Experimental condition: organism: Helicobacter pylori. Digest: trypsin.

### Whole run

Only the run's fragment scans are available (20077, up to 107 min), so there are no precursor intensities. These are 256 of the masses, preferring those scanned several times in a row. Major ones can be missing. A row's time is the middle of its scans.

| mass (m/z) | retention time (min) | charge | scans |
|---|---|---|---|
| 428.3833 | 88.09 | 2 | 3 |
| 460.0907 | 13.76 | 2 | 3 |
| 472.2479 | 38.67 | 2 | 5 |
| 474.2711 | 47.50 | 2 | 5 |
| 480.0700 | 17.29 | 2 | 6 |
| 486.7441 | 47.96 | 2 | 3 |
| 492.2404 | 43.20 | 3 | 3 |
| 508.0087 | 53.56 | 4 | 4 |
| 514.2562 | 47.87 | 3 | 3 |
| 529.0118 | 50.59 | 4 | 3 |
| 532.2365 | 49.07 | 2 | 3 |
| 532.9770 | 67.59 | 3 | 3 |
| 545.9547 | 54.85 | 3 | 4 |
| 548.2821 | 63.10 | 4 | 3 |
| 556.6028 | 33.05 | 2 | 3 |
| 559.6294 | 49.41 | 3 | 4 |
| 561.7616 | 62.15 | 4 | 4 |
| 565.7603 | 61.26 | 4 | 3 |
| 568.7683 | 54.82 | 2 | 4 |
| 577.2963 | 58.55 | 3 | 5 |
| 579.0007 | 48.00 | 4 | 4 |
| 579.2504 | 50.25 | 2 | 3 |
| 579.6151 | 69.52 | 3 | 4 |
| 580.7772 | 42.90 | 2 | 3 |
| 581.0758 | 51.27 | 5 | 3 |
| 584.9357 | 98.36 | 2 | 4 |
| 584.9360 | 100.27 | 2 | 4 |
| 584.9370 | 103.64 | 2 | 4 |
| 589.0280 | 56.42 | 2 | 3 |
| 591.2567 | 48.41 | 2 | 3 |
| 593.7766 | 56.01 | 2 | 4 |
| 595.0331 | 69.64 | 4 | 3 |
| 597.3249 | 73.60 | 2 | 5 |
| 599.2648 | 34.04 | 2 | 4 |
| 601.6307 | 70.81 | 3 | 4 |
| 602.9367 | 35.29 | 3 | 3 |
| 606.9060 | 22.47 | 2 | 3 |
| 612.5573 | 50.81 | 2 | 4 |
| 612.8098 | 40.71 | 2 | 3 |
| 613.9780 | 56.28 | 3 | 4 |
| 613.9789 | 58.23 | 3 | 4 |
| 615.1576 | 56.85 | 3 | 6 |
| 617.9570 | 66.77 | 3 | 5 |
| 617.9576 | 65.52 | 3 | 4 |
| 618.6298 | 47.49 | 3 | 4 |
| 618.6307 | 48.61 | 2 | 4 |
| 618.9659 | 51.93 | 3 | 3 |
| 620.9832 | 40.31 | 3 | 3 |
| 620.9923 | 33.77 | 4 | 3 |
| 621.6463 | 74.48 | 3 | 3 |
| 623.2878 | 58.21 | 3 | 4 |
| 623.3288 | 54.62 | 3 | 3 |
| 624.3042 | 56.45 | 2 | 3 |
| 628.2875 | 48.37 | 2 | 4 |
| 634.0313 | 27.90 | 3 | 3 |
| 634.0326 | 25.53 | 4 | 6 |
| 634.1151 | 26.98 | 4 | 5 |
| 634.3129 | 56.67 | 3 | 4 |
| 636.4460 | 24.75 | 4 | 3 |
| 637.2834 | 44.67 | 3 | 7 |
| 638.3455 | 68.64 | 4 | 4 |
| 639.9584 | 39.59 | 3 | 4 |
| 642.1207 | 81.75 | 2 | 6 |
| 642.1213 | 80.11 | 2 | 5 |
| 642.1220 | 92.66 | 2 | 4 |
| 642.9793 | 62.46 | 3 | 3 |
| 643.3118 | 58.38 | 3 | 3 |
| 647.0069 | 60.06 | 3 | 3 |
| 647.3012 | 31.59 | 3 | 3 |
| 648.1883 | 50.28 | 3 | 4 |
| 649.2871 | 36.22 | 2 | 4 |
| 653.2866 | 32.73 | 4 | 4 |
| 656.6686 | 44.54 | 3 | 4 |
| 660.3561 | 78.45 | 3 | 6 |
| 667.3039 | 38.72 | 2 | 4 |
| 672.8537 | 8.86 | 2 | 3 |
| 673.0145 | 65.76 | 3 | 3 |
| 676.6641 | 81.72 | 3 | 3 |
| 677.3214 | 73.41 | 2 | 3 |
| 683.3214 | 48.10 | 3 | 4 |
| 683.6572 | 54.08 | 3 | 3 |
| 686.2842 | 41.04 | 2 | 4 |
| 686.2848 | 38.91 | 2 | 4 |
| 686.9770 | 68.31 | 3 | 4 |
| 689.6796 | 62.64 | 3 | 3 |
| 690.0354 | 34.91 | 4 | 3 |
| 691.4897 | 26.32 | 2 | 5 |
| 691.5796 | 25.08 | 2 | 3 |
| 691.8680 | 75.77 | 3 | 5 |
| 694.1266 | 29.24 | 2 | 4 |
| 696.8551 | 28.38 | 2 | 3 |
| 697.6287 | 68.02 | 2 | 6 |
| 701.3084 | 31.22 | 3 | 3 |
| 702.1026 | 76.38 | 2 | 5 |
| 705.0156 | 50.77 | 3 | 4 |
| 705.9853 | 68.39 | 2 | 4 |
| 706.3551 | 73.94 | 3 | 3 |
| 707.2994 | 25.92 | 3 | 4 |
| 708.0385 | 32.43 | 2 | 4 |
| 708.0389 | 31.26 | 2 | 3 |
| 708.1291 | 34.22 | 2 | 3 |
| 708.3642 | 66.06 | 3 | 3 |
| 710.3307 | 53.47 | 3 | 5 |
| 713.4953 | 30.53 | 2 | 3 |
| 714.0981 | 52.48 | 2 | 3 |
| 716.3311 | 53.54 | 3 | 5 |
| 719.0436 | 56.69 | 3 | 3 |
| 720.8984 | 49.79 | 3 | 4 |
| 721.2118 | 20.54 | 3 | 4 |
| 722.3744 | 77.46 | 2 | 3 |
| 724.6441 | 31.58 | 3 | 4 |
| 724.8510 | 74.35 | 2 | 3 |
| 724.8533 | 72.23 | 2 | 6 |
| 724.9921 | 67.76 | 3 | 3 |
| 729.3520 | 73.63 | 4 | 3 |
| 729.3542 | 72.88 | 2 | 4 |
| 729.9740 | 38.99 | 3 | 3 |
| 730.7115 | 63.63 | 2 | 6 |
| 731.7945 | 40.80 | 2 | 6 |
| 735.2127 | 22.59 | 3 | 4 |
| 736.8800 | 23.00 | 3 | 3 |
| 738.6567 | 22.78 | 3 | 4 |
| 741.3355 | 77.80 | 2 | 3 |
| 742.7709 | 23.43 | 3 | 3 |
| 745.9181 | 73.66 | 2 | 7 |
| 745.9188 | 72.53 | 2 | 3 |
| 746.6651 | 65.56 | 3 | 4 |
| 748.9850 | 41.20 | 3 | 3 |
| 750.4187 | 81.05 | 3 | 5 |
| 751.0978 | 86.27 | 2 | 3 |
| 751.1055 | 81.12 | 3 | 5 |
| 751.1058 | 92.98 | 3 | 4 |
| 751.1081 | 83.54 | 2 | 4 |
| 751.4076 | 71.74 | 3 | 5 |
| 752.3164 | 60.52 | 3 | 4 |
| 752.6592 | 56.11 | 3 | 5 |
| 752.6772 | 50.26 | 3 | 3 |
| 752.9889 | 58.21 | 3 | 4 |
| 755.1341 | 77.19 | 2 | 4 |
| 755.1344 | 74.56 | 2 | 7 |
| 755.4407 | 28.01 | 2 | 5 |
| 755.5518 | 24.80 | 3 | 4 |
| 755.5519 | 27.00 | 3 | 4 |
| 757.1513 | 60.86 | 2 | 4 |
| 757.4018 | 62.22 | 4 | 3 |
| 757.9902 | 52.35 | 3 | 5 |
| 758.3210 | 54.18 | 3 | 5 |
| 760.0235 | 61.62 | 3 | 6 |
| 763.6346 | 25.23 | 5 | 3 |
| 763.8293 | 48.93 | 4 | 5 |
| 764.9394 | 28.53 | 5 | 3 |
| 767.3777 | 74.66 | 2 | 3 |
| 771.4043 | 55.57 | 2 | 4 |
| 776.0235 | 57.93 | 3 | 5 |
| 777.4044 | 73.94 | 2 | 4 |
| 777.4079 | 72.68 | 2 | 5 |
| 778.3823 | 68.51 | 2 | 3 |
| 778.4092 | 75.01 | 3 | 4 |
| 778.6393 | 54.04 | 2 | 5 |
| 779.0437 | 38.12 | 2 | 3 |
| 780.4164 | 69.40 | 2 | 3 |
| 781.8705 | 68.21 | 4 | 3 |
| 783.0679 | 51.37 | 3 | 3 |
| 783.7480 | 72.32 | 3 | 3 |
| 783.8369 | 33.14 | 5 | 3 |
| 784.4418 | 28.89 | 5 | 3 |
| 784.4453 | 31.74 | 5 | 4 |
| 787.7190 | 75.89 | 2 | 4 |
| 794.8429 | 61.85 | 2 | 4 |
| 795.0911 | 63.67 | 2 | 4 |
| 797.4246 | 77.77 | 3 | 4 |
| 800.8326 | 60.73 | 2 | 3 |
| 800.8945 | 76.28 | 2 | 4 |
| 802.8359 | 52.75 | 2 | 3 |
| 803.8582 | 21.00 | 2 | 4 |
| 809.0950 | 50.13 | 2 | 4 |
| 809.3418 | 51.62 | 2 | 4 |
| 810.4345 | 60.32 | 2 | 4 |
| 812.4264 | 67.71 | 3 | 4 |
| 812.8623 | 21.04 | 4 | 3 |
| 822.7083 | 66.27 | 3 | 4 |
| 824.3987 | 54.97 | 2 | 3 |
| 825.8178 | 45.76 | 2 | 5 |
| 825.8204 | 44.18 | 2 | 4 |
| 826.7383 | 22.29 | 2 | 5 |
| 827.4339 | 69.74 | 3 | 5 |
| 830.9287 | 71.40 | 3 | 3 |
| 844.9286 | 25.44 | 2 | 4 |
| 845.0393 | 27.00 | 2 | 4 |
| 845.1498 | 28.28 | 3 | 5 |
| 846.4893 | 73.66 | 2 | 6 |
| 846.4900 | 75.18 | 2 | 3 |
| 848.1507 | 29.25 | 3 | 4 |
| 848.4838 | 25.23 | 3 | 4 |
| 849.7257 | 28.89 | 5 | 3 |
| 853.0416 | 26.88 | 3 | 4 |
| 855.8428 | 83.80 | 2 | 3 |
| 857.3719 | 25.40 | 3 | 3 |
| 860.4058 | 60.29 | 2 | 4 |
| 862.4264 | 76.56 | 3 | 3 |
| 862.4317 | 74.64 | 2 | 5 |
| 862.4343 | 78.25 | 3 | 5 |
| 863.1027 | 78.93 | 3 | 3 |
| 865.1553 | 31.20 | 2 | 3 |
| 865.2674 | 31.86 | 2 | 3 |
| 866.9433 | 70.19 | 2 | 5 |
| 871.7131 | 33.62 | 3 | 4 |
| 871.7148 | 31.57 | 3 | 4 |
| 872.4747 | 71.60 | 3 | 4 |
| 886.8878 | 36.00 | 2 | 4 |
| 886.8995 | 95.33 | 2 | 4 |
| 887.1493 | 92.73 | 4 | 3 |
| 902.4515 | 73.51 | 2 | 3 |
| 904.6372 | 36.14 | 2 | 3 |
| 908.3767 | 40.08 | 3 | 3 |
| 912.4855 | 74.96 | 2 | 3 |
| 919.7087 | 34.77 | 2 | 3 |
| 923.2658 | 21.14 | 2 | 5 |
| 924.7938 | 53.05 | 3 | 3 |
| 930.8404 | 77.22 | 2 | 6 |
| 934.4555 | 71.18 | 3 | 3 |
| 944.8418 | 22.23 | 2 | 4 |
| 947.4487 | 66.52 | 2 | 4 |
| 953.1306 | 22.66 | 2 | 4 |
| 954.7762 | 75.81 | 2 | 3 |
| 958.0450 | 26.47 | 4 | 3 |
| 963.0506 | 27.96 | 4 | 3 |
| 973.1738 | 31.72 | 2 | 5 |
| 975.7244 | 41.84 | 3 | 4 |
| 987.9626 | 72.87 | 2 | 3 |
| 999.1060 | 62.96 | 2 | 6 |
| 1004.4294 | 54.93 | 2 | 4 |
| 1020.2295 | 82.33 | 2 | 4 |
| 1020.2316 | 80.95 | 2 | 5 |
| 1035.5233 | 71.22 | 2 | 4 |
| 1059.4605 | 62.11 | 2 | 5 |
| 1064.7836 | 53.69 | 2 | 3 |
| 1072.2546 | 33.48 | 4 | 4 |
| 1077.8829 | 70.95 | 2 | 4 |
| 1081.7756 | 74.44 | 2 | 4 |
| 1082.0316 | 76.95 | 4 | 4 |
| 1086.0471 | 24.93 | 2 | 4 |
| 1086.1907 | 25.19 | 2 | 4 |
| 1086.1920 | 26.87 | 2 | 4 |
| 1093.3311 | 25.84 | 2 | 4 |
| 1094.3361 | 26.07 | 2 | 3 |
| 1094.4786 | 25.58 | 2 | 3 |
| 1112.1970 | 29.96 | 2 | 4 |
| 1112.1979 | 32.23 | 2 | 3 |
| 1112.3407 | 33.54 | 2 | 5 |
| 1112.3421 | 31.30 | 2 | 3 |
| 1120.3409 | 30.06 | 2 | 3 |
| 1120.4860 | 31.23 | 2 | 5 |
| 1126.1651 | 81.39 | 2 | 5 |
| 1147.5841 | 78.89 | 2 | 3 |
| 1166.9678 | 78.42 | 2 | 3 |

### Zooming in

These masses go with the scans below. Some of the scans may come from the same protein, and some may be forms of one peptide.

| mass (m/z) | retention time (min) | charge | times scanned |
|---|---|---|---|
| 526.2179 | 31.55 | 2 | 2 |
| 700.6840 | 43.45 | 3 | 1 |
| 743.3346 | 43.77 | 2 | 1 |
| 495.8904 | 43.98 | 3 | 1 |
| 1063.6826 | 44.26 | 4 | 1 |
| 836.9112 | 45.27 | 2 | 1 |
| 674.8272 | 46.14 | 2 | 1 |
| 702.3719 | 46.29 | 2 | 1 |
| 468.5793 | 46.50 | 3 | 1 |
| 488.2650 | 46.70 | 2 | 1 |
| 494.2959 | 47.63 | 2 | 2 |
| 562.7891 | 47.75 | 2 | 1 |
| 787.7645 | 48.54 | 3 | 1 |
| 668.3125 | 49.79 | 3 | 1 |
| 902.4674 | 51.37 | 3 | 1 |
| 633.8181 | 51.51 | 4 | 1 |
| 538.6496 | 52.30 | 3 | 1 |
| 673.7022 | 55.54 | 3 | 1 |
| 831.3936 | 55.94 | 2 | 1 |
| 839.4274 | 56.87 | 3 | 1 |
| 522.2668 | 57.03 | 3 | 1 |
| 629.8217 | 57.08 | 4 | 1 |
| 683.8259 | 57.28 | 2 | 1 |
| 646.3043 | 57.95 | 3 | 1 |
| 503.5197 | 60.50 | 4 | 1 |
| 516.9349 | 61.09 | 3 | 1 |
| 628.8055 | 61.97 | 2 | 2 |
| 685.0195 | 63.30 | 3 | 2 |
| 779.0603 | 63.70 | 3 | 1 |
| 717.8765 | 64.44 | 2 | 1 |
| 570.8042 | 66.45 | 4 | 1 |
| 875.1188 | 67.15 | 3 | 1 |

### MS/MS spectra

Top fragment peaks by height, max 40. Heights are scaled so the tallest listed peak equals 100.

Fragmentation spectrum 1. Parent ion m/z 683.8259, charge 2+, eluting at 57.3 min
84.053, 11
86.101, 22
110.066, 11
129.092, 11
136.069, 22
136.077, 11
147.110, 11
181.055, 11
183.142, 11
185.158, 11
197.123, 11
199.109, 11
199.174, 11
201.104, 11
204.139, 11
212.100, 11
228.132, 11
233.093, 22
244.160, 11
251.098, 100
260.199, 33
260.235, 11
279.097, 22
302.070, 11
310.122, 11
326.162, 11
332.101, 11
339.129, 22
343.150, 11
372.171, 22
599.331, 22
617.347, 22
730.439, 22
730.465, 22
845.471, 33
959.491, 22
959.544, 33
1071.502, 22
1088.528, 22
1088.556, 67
Fragment annotation: 136.077 -> immonium Y, 251.098 -> a2, 260.199 -> y2, 279.097 -> b2, 599.331 -> y5-H2O, 617.347 -> y5, 730.439 -> y6, 845.471 -> y7, 959.491 -> y8, 1071.502 -> y9-NH3, 1088.556 -> y9
Match: DYENDLEEVLK (confidence 0.99)
From: Deoxyribonuclease YcfH (ycfH, A0AAD1DDE2)

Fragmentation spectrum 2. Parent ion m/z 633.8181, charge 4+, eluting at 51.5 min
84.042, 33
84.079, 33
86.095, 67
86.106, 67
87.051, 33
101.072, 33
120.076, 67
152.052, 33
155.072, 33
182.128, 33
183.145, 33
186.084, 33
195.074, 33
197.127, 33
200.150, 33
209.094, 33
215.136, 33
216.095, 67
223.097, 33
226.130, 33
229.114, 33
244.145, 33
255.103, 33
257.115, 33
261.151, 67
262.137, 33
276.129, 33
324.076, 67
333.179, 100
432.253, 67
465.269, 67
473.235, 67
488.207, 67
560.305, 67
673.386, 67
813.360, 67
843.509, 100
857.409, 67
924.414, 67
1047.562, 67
Fragment annotation: 86.095 -> immonium L/I, 101.072 -> immonium Q, 216.095 -> b2, 262.137 -> y2, 333.179 -> y3, 432.253 -> y4, 488.207 -> b5, 560.305 -> y5, 673.386 -> y6, 843.509 -> y8, 857.409 -> b9, 1047.562 -> y10
Match: SQANSLGQAIANTNDGM(ox)GIIQVADK (confidence 0.90)
From: a variant or close relative of Flagellin A (flaA, P0A0S1)

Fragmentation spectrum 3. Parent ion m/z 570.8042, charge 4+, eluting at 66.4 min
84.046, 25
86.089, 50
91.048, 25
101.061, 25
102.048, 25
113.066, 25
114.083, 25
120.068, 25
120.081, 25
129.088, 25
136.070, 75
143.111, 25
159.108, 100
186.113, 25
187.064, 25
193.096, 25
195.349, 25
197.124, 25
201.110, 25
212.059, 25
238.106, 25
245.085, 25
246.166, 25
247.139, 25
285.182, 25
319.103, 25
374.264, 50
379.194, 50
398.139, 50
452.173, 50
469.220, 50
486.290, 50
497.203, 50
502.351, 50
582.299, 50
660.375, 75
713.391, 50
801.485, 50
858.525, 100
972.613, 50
Fragment annotation: 120.081 -> immonium F, 486.290 -> y9++, 497.203 -> b5-H2O, 660.375 -> y12++, 801.485 -> y7
Match: EDNGVFLSVGYQIGEAVQKVK (confidence 0.45)
From: a variant or close relative of HopQ (hopQ, Q3KRX2), if the peptide is right

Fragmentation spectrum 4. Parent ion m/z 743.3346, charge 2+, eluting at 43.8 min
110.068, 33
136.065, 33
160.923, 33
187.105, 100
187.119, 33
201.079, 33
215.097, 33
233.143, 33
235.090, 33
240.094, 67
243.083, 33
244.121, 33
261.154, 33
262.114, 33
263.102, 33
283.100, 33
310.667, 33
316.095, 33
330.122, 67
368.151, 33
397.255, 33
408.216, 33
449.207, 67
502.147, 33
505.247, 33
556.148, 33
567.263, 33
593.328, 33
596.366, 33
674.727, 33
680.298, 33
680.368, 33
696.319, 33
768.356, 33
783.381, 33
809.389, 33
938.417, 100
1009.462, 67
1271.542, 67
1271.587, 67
Fragment annotation: 187.105 -> a2, 261.154 -> y2, 330.122 -> b3, 408.216 -> y3, 505.247 -> y4-NH3, 809.389 -> y7, 938.417 -> y8, 1009.462 -> y9, 1271.542 -> y11
Match: DVDFAEESANFNK (confidence 0.99)
From: Flagellin A (flaA, P0A0S1)

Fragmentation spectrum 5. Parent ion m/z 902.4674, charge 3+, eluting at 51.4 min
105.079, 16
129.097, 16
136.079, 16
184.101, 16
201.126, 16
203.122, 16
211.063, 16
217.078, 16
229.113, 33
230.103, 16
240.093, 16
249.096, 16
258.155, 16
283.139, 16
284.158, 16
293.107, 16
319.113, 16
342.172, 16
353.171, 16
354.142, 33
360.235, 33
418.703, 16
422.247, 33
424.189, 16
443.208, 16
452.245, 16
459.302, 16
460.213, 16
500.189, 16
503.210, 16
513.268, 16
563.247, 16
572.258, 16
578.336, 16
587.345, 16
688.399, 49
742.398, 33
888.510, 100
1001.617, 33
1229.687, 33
Fragment annotation: 587.345 -> y5, 688.399 -> y6, 888.510 -> y8, 1001.617 -> y9, 1229.687 -> y11
Match: SDLGSVQNQM(ox)ISTVNNISITQVNVK (confidence 0.60)
From: Flagellin A (flaA, P0A0S1), if the peptide is right

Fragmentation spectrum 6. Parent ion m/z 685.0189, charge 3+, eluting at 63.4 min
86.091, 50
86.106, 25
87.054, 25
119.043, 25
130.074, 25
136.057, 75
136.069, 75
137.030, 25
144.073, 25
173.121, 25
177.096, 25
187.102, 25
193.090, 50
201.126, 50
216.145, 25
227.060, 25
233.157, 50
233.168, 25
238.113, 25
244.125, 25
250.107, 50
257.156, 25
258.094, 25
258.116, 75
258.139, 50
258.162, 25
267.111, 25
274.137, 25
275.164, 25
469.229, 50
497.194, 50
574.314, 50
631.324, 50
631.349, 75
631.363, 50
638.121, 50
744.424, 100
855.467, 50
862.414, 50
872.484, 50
Fragment annotation: 87.054 -> immonium N, 497.194 -> b5-H2O, 574.314 -> y5, 631.324 -> y12-NH3++, 631.349 -> y6, 744.424 -> y7, 855.467 -> y8-NH3, 872.484 -> y8
Match: EDNGVFLSVGYQIGEAVQK (confidence 0.60)
From: a variant or close relative of HopQ (hopQ, Q3KRX2), if the peptide is right

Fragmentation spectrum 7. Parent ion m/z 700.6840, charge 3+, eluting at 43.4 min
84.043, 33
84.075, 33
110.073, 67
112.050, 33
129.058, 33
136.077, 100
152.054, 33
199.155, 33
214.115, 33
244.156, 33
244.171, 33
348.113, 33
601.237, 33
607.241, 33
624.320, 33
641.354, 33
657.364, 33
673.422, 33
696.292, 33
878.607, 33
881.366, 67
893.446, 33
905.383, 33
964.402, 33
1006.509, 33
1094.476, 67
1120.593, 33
Fragment annotation: 84.043 -> immonium Q-NH3, 136.077 -> immonium Y, 696.292 -> b6, 881.366 -> b8, 1094.476 -> b10, 1120.593 -> y11
Match: DKSDYSGQVNLGYSGITAPK (confidence 0.60)
From: TonB-dependent receptor family protein (F7218_02790, A0A7K1NZE2), if the peptide is right

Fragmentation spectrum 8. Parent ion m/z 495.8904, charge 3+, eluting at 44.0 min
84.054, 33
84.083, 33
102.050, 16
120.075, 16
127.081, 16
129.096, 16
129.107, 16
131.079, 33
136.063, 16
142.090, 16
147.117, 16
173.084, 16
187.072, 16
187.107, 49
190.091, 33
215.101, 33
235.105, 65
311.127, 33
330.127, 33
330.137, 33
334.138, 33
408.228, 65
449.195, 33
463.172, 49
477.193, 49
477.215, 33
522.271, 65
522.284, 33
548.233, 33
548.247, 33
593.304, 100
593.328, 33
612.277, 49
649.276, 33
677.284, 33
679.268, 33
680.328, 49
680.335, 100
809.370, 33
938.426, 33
Fragment annotation: 187.107 -> a2, 215.101 -> b2, 330.127 -> b3, 334.138 -> internal DFA, 408.228 -> y3, 477.193 -> b4, 522.271 -> y4, 548.233 -> b5, 593.304 -> y5, 677.284 -> b6, 680.335 -> y6, 809.370 -> y7, 938.426 -> y8
Match: DVDFAEESANFNK (confidence 0.99)
From: Flagellin A (flaA, P0A0S1)

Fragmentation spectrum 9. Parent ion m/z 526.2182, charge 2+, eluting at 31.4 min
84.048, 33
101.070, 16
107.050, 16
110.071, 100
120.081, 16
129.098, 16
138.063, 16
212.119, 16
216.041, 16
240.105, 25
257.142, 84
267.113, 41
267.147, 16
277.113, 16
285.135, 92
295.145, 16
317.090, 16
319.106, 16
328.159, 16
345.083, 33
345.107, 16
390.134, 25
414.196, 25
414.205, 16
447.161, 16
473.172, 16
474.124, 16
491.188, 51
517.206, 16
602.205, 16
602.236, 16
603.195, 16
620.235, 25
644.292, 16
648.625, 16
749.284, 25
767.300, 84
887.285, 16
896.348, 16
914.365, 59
Fragment annotation: 110.071 -> immonium H, 120.081 -> immonium F, 216.041 -> immonium Y(ph), 257.142 -> a2, 267.147 -> internal FF-CO, 285.135 -> b2, 295.145 -> internal FF, 317.090 -> internal TY(ph)-CO, 345.083 -> internal TY(ph), 414.196 -> b3-H2O, 473.172 -> y3-H2O, 474.124 -> internal ETY(ph), 491.188 -> y3, 517.206 -> prec-H2O++, 603.195 -> y4-NH3, 620.235 -> y4, 644.292 -> b5-H2O, 749.284 -> y5-H2O, 767.300 -> y5, 896.348 -> y6-H2O, 914.365 -> y6
Match: HFFETY(ph)K (confidence 0.55)
From: Inorganic pyrophosphatase (ppa, P56153), if the peptide is right

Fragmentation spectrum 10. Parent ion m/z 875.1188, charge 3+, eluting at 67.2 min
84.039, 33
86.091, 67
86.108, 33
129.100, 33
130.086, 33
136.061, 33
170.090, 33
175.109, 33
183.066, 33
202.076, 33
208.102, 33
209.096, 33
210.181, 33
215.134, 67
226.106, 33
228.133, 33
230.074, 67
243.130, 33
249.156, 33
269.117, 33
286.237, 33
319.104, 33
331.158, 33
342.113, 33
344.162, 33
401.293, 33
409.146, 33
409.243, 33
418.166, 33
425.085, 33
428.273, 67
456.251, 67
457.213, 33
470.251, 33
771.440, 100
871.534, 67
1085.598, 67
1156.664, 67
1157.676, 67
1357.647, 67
Fragment annotation: 401.293 -> y3, 771.440 -> y6, 1085.598 -> y9, 1156.664 -> y10, 1157.676 -> y10 M+1
Match: NNILGQSGSYAM(ox)SQANTVQQNILR (confidence 0.60)
From: a variant or close relative of Flagellin A (flaA, P0A0S1), if the peptide is right

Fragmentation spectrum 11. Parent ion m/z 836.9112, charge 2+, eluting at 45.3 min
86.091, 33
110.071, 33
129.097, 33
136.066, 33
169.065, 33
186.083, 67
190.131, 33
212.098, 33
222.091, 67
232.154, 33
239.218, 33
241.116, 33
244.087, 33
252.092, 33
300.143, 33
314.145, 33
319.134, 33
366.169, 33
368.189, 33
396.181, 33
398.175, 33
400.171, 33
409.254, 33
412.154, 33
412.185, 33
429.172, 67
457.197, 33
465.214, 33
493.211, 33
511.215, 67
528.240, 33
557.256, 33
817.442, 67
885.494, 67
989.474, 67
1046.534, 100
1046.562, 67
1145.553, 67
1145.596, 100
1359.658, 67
Fragment annotation: 314.145 -> b4, 429.172 -> b5, 511.215 -> b6-NH3, 528.240 -> b6, 989.474 -> y9, 1145.553 -> y11, 1359.658 -> y13
Match: NAGADVVGGDDLAEEIK (confidence 0.90)
From: Large ribosomal subunit protein uL1 (rplA, P56029)

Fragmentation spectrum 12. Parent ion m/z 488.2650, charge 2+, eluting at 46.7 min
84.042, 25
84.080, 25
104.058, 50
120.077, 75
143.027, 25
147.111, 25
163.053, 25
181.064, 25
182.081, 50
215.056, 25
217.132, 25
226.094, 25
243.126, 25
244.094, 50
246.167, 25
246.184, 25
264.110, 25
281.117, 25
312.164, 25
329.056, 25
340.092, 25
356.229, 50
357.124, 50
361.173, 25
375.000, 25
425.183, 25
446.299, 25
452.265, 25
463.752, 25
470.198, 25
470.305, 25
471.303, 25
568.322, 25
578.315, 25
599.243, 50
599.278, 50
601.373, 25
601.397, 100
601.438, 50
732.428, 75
Fragment annotation: 147.111 -> y1, 244.094 -> b2, 246.184 -> y2, 357.124 -> b3-H2O, 470.198 -> b4-H2O, 470.305 -> y4-H2O, 599.243 -> b5-H2O, 601.397 -> y5, 732.428 -> y6
Match: ENMLELVK (confidence 0.85)
From: Large ribosomal subunit protein uL1 (rplA, P56029)

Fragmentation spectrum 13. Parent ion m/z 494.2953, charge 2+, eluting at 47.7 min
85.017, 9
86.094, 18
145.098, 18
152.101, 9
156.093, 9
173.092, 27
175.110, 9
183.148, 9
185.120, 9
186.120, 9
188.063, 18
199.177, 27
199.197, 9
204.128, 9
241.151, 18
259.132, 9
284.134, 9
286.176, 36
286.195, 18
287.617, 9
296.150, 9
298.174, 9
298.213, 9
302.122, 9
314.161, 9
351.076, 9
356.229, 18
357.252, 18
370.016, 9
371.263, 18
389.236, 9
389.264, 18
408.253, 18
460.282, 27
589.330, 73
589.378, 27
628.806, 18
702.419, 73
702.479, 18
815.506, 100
Fragment annotation: 145.098 -> a2, 173.092 -> b2, 286.176 -> b3, 298.213 -> internal ALI, 408.253 -> y7++, 460.282 -> y4, 589.330 -> y5, 702.419 -> y6, 815.506 -> y7
Match: TALIEALTR (confidence 0.95)
From: Urease accessory protein UreG (ureG, Q09066)

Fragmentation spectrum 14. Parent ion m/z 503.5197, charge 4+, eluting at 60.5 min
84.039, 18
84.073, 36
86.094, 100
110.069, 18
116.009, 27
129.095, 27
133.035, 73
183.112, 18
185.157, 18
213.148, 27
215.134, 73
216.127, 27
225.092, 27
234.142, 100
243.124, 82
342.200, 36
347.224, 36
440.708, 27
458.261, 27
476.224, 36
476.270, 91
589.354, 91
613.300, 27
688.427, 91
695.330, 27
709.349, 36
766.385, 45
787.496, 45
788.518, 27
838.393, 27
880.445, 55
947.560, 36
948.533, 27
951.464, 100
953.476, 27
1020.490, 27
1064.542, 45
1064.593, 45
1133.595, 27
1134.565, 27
Fragment annotation: 86.094 -> immonium L/I, 110.069 -> immonium H, 234.142 -> y2, 342.200 -> internal VIE, 347.224 -> y3, 440.708 -> b8++, 458.261 -> y4-H2O, 476.224 -> b9++, 476.270 -> y4, 589.354 -> y5, 688.427 -> y6, 695.330 -> b6, 766.385 -> b7, 787.496 -> y7, 880.445 -> b16-H2O++, 951.464 -> b9, 1064.542 -> b10
Match: LEISHDANALC(cam)VVIEISK (confidence 0.99)
From: a variant or close relative of Inorganic pyrophosphatase (ppa, P56153)

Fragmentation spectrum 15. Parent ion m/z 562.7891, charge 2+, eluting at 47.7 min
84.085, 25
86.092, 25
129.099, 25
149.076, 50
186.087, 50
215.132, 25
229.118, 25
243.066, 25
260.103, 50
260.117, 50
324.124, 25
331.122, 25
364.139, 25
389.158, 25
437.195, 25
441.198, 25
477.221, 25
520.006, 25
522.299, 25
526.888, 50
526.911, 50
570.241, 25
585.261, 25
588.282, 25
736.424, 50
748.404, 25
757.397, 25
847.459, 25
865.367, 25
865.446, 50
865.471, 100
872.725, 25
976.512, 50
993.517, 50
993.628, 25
Fragment annotation: 260.103 -> b2, 522.299 -> y4, 585.261 -> b5-H2O, 736.424 -> y6, 847.459 -> y7-H2O, 865.367 -> b7, 865.471 -> y7, 976.512 -> y8-NH3, 993.517 -> y8
Match: MQETLDFIK (confidence 0.99)
From: a variant or close relative of Iron ABC transporter substrate-binding protein (AA973_06430, A0A1A9HCY4)

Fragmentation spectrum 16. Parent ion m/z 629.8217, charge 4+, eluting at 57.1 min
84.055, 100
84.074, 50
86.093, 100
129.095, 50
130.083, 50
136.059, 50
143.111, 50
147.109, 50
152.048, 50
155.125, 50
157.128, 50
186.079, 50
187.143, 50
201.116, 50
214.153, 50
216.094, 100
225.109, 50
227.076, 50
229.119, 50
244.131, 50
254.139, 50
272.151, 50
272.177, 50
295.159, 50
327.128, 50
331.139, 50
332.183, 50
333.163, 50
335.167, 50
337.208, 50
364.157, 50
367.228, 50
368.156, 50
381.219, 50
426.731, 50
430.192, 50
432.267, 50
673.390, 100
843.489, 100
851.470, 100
Relative to scan 2, the neutral mass is about 15.99 Da lighter. Recurring here: that scan's b2, y6 and y8.
Fragment annotation: 216.094 -> b2, 244.131 -> y2-H2O, 673.390 -> y6, 843.489 -> y8
Match: SQANSLGQAIANTNDGMGIIQVADK (confidence 0.60)
From: a variant or close relative of Flagellin A (flaA, P0A0S1), if the peptide is right

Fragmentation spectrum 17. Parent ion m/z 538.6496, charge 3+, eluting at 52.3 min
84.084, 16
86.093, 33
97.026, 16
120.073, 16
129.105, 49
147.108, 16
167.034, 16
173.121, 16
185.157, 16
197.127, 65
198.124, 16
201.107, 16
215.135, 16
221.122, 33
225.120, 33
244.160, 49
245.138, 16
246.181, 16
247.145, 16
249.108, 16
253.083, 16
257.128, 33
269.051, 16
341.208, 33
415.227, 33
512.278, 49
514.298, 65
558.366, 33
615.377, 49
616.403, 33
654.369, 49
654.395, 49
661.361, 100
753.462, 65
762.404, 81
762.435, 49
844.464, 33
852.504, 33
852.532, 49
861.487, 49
Fragment annotation: 415.227 -> y4, 514.298 -> y5, 654.395 -> b6, 661.361 -> y6, 753.462 -> b7, 762.404 -> y7, 844.464 -> y8-NH3, 852.532 -> b8, 861.487 -> y8
Match: KLSPDLVVTFVGNPK (confidence 0.90)
From: Iron ABC transporter substrate-binding protein (AA973_06430, A0A1A9HCY4)

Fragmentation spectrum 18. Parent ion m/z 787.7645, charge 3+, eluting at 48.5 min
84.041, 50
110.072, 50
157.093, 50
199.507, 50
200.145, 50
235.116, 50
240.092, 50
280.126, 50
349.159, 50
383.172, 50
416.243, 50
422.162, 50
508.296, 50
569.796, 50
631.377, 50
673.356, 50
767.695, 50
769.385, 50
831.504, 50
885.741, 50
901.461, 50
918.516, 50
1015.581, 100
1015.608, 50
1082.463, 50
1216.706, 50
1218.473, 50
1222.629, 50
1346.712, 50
Fragment annotation: 110.072 -> immonium H, 416.243 -> y8++, 508.296 -> y10++, 631.377 -> y6, 831.504 -> y8, 901.461 -> b8-NH3, 918.516 -> y9, 1015.581 -> y10
Match: NITQPHNLNLNSPSSLTALAQK (confidence 0.60)
From: a variant or close relative of HopQ (hopQ, Q3KRX2), if the peptide is right

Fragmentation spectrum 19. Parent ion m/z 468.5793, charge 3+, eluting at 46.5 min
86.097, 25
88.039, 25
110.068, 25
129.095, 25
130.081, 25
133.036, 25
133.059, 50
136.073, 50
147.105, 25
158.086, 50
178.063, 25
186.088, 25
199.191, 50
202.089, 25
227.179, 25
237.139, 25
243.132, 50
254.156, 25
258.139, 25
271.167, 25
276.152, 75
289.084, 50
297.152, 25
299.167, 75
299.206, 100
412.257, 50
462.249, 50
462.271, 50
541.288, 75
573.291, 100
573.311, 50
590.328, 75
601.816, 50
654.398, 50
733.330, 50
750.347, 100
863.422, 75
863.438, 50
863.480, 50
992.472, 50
Fragment annotation: 86.097 -> immonium L/I, 186.088 -> b2, 243.132 -> internal IE, 258.139 -> y2-H2O, 276.152 -> y2, 299.167 -> b3, 412.257 -> b4, 462.249 -> y4, 541.288 -> b5, 573.291 -> y5-NH3, 733.330 -> y6-NH3, 750.347 -> y6, 863.422 -> y7, 992.472 -> y8
Match: NAIIELC(cam)QSVEK (confidence 0.99)
From: Heme oxygenase HugZ (hugZ, O25087)

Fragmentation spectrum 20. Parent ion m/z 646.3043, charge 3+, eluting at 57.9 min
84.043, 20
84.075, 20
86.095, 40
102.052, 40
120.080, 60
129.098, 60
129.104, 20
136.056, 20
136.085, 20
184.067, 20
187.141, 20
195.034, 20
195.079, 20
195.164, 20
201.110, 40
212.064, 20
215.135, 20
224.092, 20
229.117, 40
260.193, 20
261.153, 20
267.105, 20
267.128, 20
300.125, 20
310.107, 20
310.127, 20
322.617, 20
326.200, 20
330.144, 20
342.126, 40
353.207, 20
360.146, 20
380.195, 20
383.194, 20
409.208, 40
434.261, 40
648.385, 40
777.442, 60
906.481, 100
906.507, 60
Fragment annotation: 84.043 -> immonium E-H2O, 86.095 -> immonium L/I, 212.064 -> b2-NH3, 260.193 -> y2, 434.261 -> y4, 648.385 -> y6, 777.442 -> y7, 906.481 -> y8
Match: NNWGN(deam)GC(cam)AGVEETLSSLK (confidence 0.45); alternatively NNWGNGC(cam)AGVEETLSSLK at M+1 (confidence 0.30)
From: HopQ (hopQ, Q3KRX2), if the peptide is right

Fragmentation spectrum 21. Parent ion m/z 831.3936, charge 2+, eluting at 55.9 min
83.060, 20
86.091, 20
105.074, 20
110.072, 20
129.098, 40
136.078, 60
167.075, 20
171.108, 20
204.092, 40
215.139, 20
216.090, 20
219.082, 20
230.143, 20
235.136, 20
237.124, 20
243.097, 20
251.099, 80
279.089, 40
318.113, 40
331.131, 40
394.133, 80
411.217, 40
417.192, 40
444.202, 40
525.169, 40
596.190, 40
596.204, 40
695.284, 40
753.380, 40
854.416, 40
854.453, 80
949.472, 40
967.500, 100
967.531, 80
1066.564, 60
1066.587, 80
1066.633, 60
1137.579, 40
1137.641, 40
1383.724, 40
Fragment annotation: 136.078 -> immonium Y, 251.099 -> a2, 318.113 -> internal DMA, 411.217 -> y3, 525.169 -> b4, 596.204 -> b5, 695.284 -> b6, 753.380 -> y6, 854.416 -> y7, 967.500 -> y8, 1066.587 -> y9
Match: DYDMAVITNDIYTK (confidence 0.90)
From: Urease accessory protein UreG (ureG, Q09066)

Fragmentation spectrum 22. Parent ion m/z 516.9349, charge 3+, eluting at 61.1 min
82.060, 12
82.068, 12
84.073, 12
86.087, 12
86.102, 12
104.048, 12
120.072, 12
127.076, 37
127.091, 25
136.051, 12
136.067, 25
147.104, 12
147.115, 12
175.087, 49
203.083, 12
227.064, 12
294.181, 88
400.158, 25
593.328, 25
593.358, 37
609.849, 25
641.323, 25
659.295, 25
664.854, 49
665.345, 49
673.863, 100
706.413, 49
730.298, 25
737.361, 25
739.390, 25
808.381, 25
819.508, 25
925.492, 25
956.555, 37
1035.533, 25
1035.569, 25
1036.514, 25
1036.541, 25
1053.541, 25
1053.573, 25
Fragment annotation: 147.115 -> y1, 175.087 -> a2, 203.083 -> b2, 294.181 -> y2, 593.328 -> y5, 664.854 -> y11-H2O++, 665.345 -> y11-NH3++, 673.863 -> y11++, 706.413 -> y6, 730.298 -> b6, 739.390 -> y12++, 819.508 -> y7, 956.555 -> y8
Match: AMQDFHLIALDFK (confidence 0.99)
From: Heme oxygenase HugZ (hugZ, O25087)

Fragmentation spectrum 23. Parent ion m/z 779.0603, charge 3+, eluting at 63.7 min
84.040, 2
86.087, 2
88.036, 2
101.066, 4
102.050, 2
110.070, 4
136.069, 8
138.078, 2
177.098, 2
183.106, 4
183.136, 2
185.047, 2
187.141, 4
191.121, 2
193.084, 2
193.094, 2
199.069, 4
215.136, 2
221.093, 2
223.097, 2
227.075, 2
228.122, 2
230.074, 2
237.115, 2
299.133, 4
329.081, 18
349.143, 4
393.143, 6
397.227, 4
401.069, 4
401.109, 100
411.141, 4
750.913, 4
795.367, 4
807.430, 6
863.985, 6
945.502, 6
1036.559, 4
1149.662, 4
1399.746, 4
Fragment annotation: none
Match: unassigned

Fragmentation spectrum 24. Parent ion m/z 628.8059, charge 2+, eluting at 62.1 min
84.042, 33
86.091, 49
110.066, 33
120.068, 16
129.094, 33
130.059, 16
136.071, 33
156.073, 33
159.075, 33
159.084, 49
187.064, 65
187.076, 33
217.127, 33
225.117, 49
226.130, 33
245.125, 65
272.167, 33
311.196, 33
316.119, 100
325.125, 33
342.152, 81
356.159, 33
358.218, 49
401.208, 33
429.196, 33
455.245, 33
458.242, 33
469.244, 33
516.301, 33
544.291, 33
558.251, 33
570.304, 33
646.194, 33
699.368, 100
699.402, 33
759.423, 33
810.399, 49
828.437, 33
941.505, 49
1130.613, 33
Fragment annotation: 159.075 -> a2, 187.076 -> b2, 316.119 -> b3, 342.152 -> y2, 358.218 -> internal PFL, 401.208 -> a4, 429.196 -> b4, 455.245 -> y3, 558.251 -> b5, 699.368 -> y5, 810.399 -> y6-H2O, 941.505 -> y7
Match: DAEIEPFLWH (confidence 0.99)
From: Iron ABC transporter substrate-binding protein (AA973_06430, A0A1A9HCY4)

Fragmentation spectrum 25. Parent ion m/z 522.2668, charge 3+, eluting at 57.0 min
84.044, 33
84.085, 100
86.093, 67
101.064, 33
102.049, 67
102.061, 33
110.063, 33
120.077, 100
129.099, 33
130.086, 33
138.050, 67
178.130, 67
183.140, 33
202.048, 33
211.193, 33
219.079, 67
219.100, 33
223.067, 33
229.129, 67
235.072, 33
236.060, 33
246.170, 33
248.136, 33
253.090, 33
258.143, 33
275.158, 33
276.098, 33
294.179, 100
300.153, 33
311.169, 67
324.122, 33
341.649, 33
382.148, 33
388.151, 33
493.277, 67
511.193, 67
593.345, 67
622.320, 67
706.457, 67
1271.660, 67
Fragment annotation: 84.044 -> immonium Q-NH3, 130.086 -> y1-NH3, 219.079 -> b2, 294.179 -> y2
Match: AM(ox)QDFHLIALDFK (confidence 0.60)
From: Heme oxygenase HugZ (hugZ, O25087), if the peptide is right

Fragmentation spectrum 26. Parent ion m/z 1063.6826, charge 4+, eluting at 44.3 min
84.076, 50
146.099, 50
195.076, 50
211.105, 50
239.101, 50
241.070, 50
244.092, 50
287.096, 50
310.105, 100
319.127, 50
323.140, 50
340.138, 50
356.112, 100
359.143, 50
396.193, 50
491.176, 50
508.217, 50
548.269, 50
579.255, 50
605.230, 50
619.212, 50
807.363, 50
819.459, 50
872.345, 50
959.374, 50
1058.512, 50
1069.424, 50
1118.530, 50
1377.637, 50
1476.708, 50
Fragment annotation: none
Match: no reliable match

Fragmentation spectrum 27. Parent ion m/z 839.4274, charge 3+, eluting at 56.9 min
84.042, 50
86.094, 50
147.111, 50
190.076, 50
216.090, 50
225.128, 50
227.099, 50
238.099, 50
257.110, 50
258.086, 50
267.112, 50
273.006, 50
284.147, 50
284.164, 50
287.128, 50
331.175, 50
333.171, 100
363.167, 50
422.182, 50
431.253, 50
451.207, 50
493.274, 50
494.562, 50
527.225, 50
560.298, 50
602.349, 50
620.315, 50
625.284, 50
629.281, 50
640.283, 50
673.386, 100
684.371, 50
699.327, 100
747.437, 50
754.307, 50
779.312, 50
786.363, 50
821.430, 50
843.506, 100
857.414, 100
Against scan 2, this peptide measures about 15.98 Da lighter. Recurring here: that scan's b9, y3, y5, y6 and y8.
Fragment annotation: 86.094 -> immonium L/I, 147.111 -> y1, 287.128 -> b3, 333.171 -> y3, 560.298 -> y5, 673.386 -> y6, 786.363 -> b8, 821.430 -> y16-H2O++, 843.506 -> y8, 857.414 -> b9
Match: SQANSLGQAIANTNDGMGIIQVADK (confidence 0.90)
From: a variant or close relative of Flagellin A (flaA, P0A0S1)

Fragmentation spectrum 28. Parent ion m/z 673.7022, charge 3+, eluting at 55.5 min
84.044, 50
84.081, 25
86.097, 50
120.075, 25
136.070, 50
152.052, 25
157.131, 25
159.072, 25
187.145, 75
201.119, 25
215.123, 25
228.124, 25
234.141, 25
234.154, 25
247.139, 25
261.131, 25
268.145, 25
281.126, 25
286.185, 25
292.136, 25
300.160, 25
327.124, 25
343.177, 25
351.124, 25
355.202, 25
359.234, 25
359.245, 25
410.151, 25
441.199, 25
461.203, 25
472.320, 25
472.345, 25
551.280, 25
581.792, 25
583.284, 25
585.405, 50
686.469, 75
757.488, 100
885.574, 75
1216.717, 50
Fragment annotation: 84.044 -> immonium Q-NH3, 86.097 -> immonium L/I, 187.145 -> a2, 359.245 -> y3, 472.320 -> y4, 585.405 -> y5, 686.469 -> y6, 757.488 -> y7, 1216.717 -> y11
Match: TLAGGTTNSPAYQATLLALR (confidence 0.90)
From: HopQ (hopQ, Q3KRX2)

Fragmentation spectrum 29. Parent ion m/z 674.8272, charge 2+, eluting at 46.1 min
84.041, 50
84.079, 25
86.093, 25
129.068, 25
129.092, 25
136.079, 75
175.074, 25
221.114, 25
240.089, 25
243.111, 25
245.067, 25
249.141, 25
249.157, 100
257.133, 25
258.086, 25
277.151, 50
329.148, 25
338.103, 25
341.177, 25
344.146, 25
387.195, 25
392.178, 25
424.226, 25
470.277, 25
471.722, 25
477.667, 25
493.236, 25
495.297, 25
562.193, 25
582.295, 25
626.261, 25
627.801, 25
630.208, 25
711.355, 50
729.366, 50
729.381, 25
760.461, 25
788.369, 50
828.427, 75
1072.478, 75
Fragment annotation: 249.157 -> a2, 277.151 -> b2, 344.146 -> internal DEV, 392.178 -> b3, 424.226 -> y4, 582.295 -> y6, 711.355 -> y7-H2O, 729.366 -> y7, 828.427 -> y8, 1072.478 -> y10
Match: YIDEVFSAGYGK (confidence 0.99)
From: a variant or close relative of NAD(P)H-dependent oxidoreductase (F7218_07480, A0A5M8VN75)

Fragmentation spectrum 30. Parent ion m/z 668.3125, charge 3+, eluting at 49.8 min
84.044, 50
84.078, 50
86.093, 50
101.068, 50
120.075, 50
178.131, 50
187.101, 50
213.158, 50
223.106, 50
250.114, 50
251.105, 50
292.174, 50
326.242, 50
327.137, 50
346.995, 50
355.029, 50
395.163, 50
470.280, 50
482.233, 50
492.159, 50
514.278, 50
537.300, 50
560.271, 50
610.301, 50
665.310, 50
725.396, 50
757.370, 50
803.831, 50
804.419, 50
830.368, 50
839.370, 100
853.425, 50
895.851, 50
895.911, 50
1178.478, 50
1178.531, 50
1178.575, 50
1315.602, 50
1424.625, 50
Fragment annotation: 84.044 -> immonium E-H2O, 213.158 -> b2, 326.242 -> b3, 610.301 -> y5, 757.370 -> y6, 803.831 -> y12++, 1178.531 -> y9, 1315.602 -> y10
Match: VLIAC(cam)MHEEYFSYANR (confidence 0.90)
From: Histidine--tRNA ligase (hisS, P56455)

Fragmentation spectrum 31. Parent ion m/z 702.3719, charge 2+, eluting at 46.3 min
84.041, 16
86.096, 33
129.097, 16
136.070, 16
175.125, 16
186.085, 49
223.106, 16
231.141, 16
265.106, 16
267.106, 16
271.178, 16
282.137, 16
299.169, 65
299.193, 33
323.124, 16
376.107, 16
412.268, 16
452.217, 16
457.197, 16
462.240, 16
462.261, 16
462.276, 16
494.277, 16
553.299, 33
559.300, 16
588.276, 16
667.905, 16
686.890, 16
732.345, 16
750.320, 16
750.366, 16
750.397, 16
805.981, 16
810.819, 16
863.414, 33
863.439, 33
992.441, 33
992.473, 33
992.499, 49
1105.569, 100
Same neutral mass as scan 19, in a different charge state and at about the same time. The peaks in common include scan 19's b2, b3, y4, y7 and y8.
Fragment annotation: 86.096 -> immonium L/I, 186.085 -> b2, 271.178 -> a3, 299.169 -> b3, 462.261 -> y4, 732.345 -> y6-H2O, 863.439 -> y7, 992.473 -> y8, 1105.569 -> y9
Match: NAIIELC(cam)QSVEK (confidence 0.90)
From: Heme oxygenase HugZ (hugZ, O25087)

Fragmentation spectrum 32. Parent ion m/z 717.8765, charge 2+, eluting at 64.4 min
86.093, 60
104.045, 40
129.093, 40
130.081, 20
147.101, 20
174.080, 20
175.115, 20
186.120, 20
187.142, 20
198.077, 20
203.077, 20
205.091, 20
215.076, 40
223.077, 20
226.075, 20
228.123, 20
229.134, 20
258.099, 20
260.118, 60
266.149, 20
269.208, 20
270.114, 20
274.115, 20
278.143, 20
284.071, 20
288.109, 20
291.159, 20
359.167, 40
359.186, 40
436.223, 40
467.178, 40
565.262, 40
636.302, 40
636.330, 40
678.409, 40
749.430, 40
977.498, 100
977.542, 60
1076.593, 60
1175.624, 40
Fragment annotation: 436.223 -> y4, 565.262 -> y5, 636.302 -> y6, 977.498 -> y9, 1175.624 -> y11
Match: GAMVVIDIAESAMK (confidence 0.90)
From: Flagellin A (flaA, P0A0S1)

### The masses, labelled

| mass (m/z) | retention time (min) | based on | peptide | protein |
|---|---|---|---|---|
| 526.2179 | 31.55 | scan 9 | HFFETY(ph)K (uncertain) | ppa, if the peptide is right |
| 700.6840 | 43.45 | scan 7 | DKSDYSGQVNLGYSGITAPK (uncertain) | TonB-dependent receptor family protein (A0A7K1NZE2), if the peptide is right |
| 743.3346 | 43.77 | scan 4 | DVDFAEESANFNK | flaA |
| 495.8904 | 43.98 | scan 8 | DVDFAEESANFNK | flaA |
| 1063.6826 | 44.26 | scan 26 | unlabelled | - |
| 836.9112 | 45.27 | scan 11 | NAGADVVGGDDLAEEIK | rplA |
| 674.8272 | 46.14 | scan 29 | YIDEVFSAGYGK | a variant or close relative of NAD(P)H-dependent oxidoreductase (A0A5M8VN75) |
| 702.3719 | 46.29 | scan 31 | NAIIELC(cam)QSVEK | hugZ |
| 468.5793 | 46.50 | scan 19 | NAIIELC(cam)QSVEK | hugZ |
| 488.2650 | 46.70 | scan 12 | ENMLELVK | rplA |
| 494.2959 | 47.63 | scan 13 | TALIEALTR | ureG |
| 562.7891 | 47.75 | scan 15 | MQETLDFIK | a variant or close relative of Iron ABC transporter substrate-binding protein (A0A1A9HCY4) |
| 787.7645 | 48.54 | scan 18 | NITQPHNLNLNSPSSLTALAQK (uncertain) | a variant or close relative of hopQ, if the peptide is right |
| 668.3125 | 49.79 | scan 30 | VLIAC(cam)MHEEYFSYANR | hisS |
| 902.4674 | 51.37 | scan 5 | SDLGSVQNQM(ox)ISTVNNISITQVNVK (uncertain) | flaA, if the peptide is right |
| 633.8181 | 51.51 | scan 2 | SQANSLGQAIANTNDGM(ox)GIIQVADK | a variant or close relative of flaA |
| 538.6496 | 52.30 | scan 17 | KLSPDLVVTFVGNPK | Iron ABC transporter substrate-binding protein (A0A1A9HCY4) |
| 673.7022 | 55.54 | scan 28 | TLAGGTTNSPAYQATLLALR | hopQ |
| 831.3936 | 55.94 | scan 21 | DYDMAVITNDIYTK | ureG |
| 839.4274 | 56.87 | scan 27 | SQANSLGQAIANTNDGMGIIQVADK | a variant or close relative of flaA |
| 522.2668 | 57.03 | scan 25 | AM(ox)QDFHLIALDFK (uncertain) | hugZ, if the peptide is right |
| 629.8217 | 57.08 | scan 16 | SQANSLGQAIANTNDGMGIIQVADK (uncertain) | a variant or close relative of flaA, if the peptide is right |
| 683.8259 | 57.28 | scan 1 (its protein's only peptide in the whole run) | DYENDLEEVLK | ycfH (rests on one peptide) |
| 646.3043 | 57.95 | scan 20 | NNWGN(deam)GC(cam)AGVEETLSSLK (only a guess) | hopQ, if the peptide is right |
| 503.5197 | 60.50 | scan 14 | LEISHDANALC(cam)VVIEISK | a variant or close relative of ppa |
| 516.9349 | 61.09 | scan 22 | AMQDFHLIALDFK | hugZ |
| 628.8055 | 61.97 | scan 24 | DAEIEPFLWH | Iron ABC transporter substrate-binding protein (A0A1A9HCY4) |
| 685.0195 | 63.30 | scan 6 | EDNGVFLSVGYQIGEAVQK (uncertain) | a variant or close relative of hopQ, if the peptide is right |
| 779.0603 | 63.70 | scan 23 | unlabelled | - |
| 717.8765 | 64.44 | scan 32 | GAMVVIDIAESAMK | flaA |
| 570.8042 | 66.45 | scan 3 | EDNGVFLSVGYQIGEAVQKVK (only a guess) | a variant or close relative of hopQ, if the peptide is right |
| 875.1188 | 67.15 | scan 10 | NNILGQSGSYAM(ox)SQANTVQQNILR (uncertain) | a variant or close relative of flaA, if the peptide is right |

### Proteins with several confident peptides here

- Scans 2, 4, 8, 27 and 32: 3 peptides of Flagellin A (flaA, P0A0S1) or of its close relatives. Scans 5, 10 and 16 may belong here too.
- Scans 11 and 12: 2 peptides of Large ribosomal subunit protein uL1 (rplA, P56029). These scans cover residues 90-106 and 188-195 of its 234 residues.
- Scans 13 and 21: 2 peptides of Urease accessory protein UreG (ureG, Q09066). These scans cover residues 15-23 and 28-41 of its 199 residues.
- Scans 15, 17 and 24: 3 peptides of Iron ABC transporter substrate-binding protein (AA973_06430, A0A1A9HCY4) or of its close relatives.
- Scans 19, 22 and 31: 2 peptides of Heme oxygenase HugZ (hugZ, O25087). These scans cover residues 69-80 and 204-216 of its 251 residues. Scan 25 may belong here too.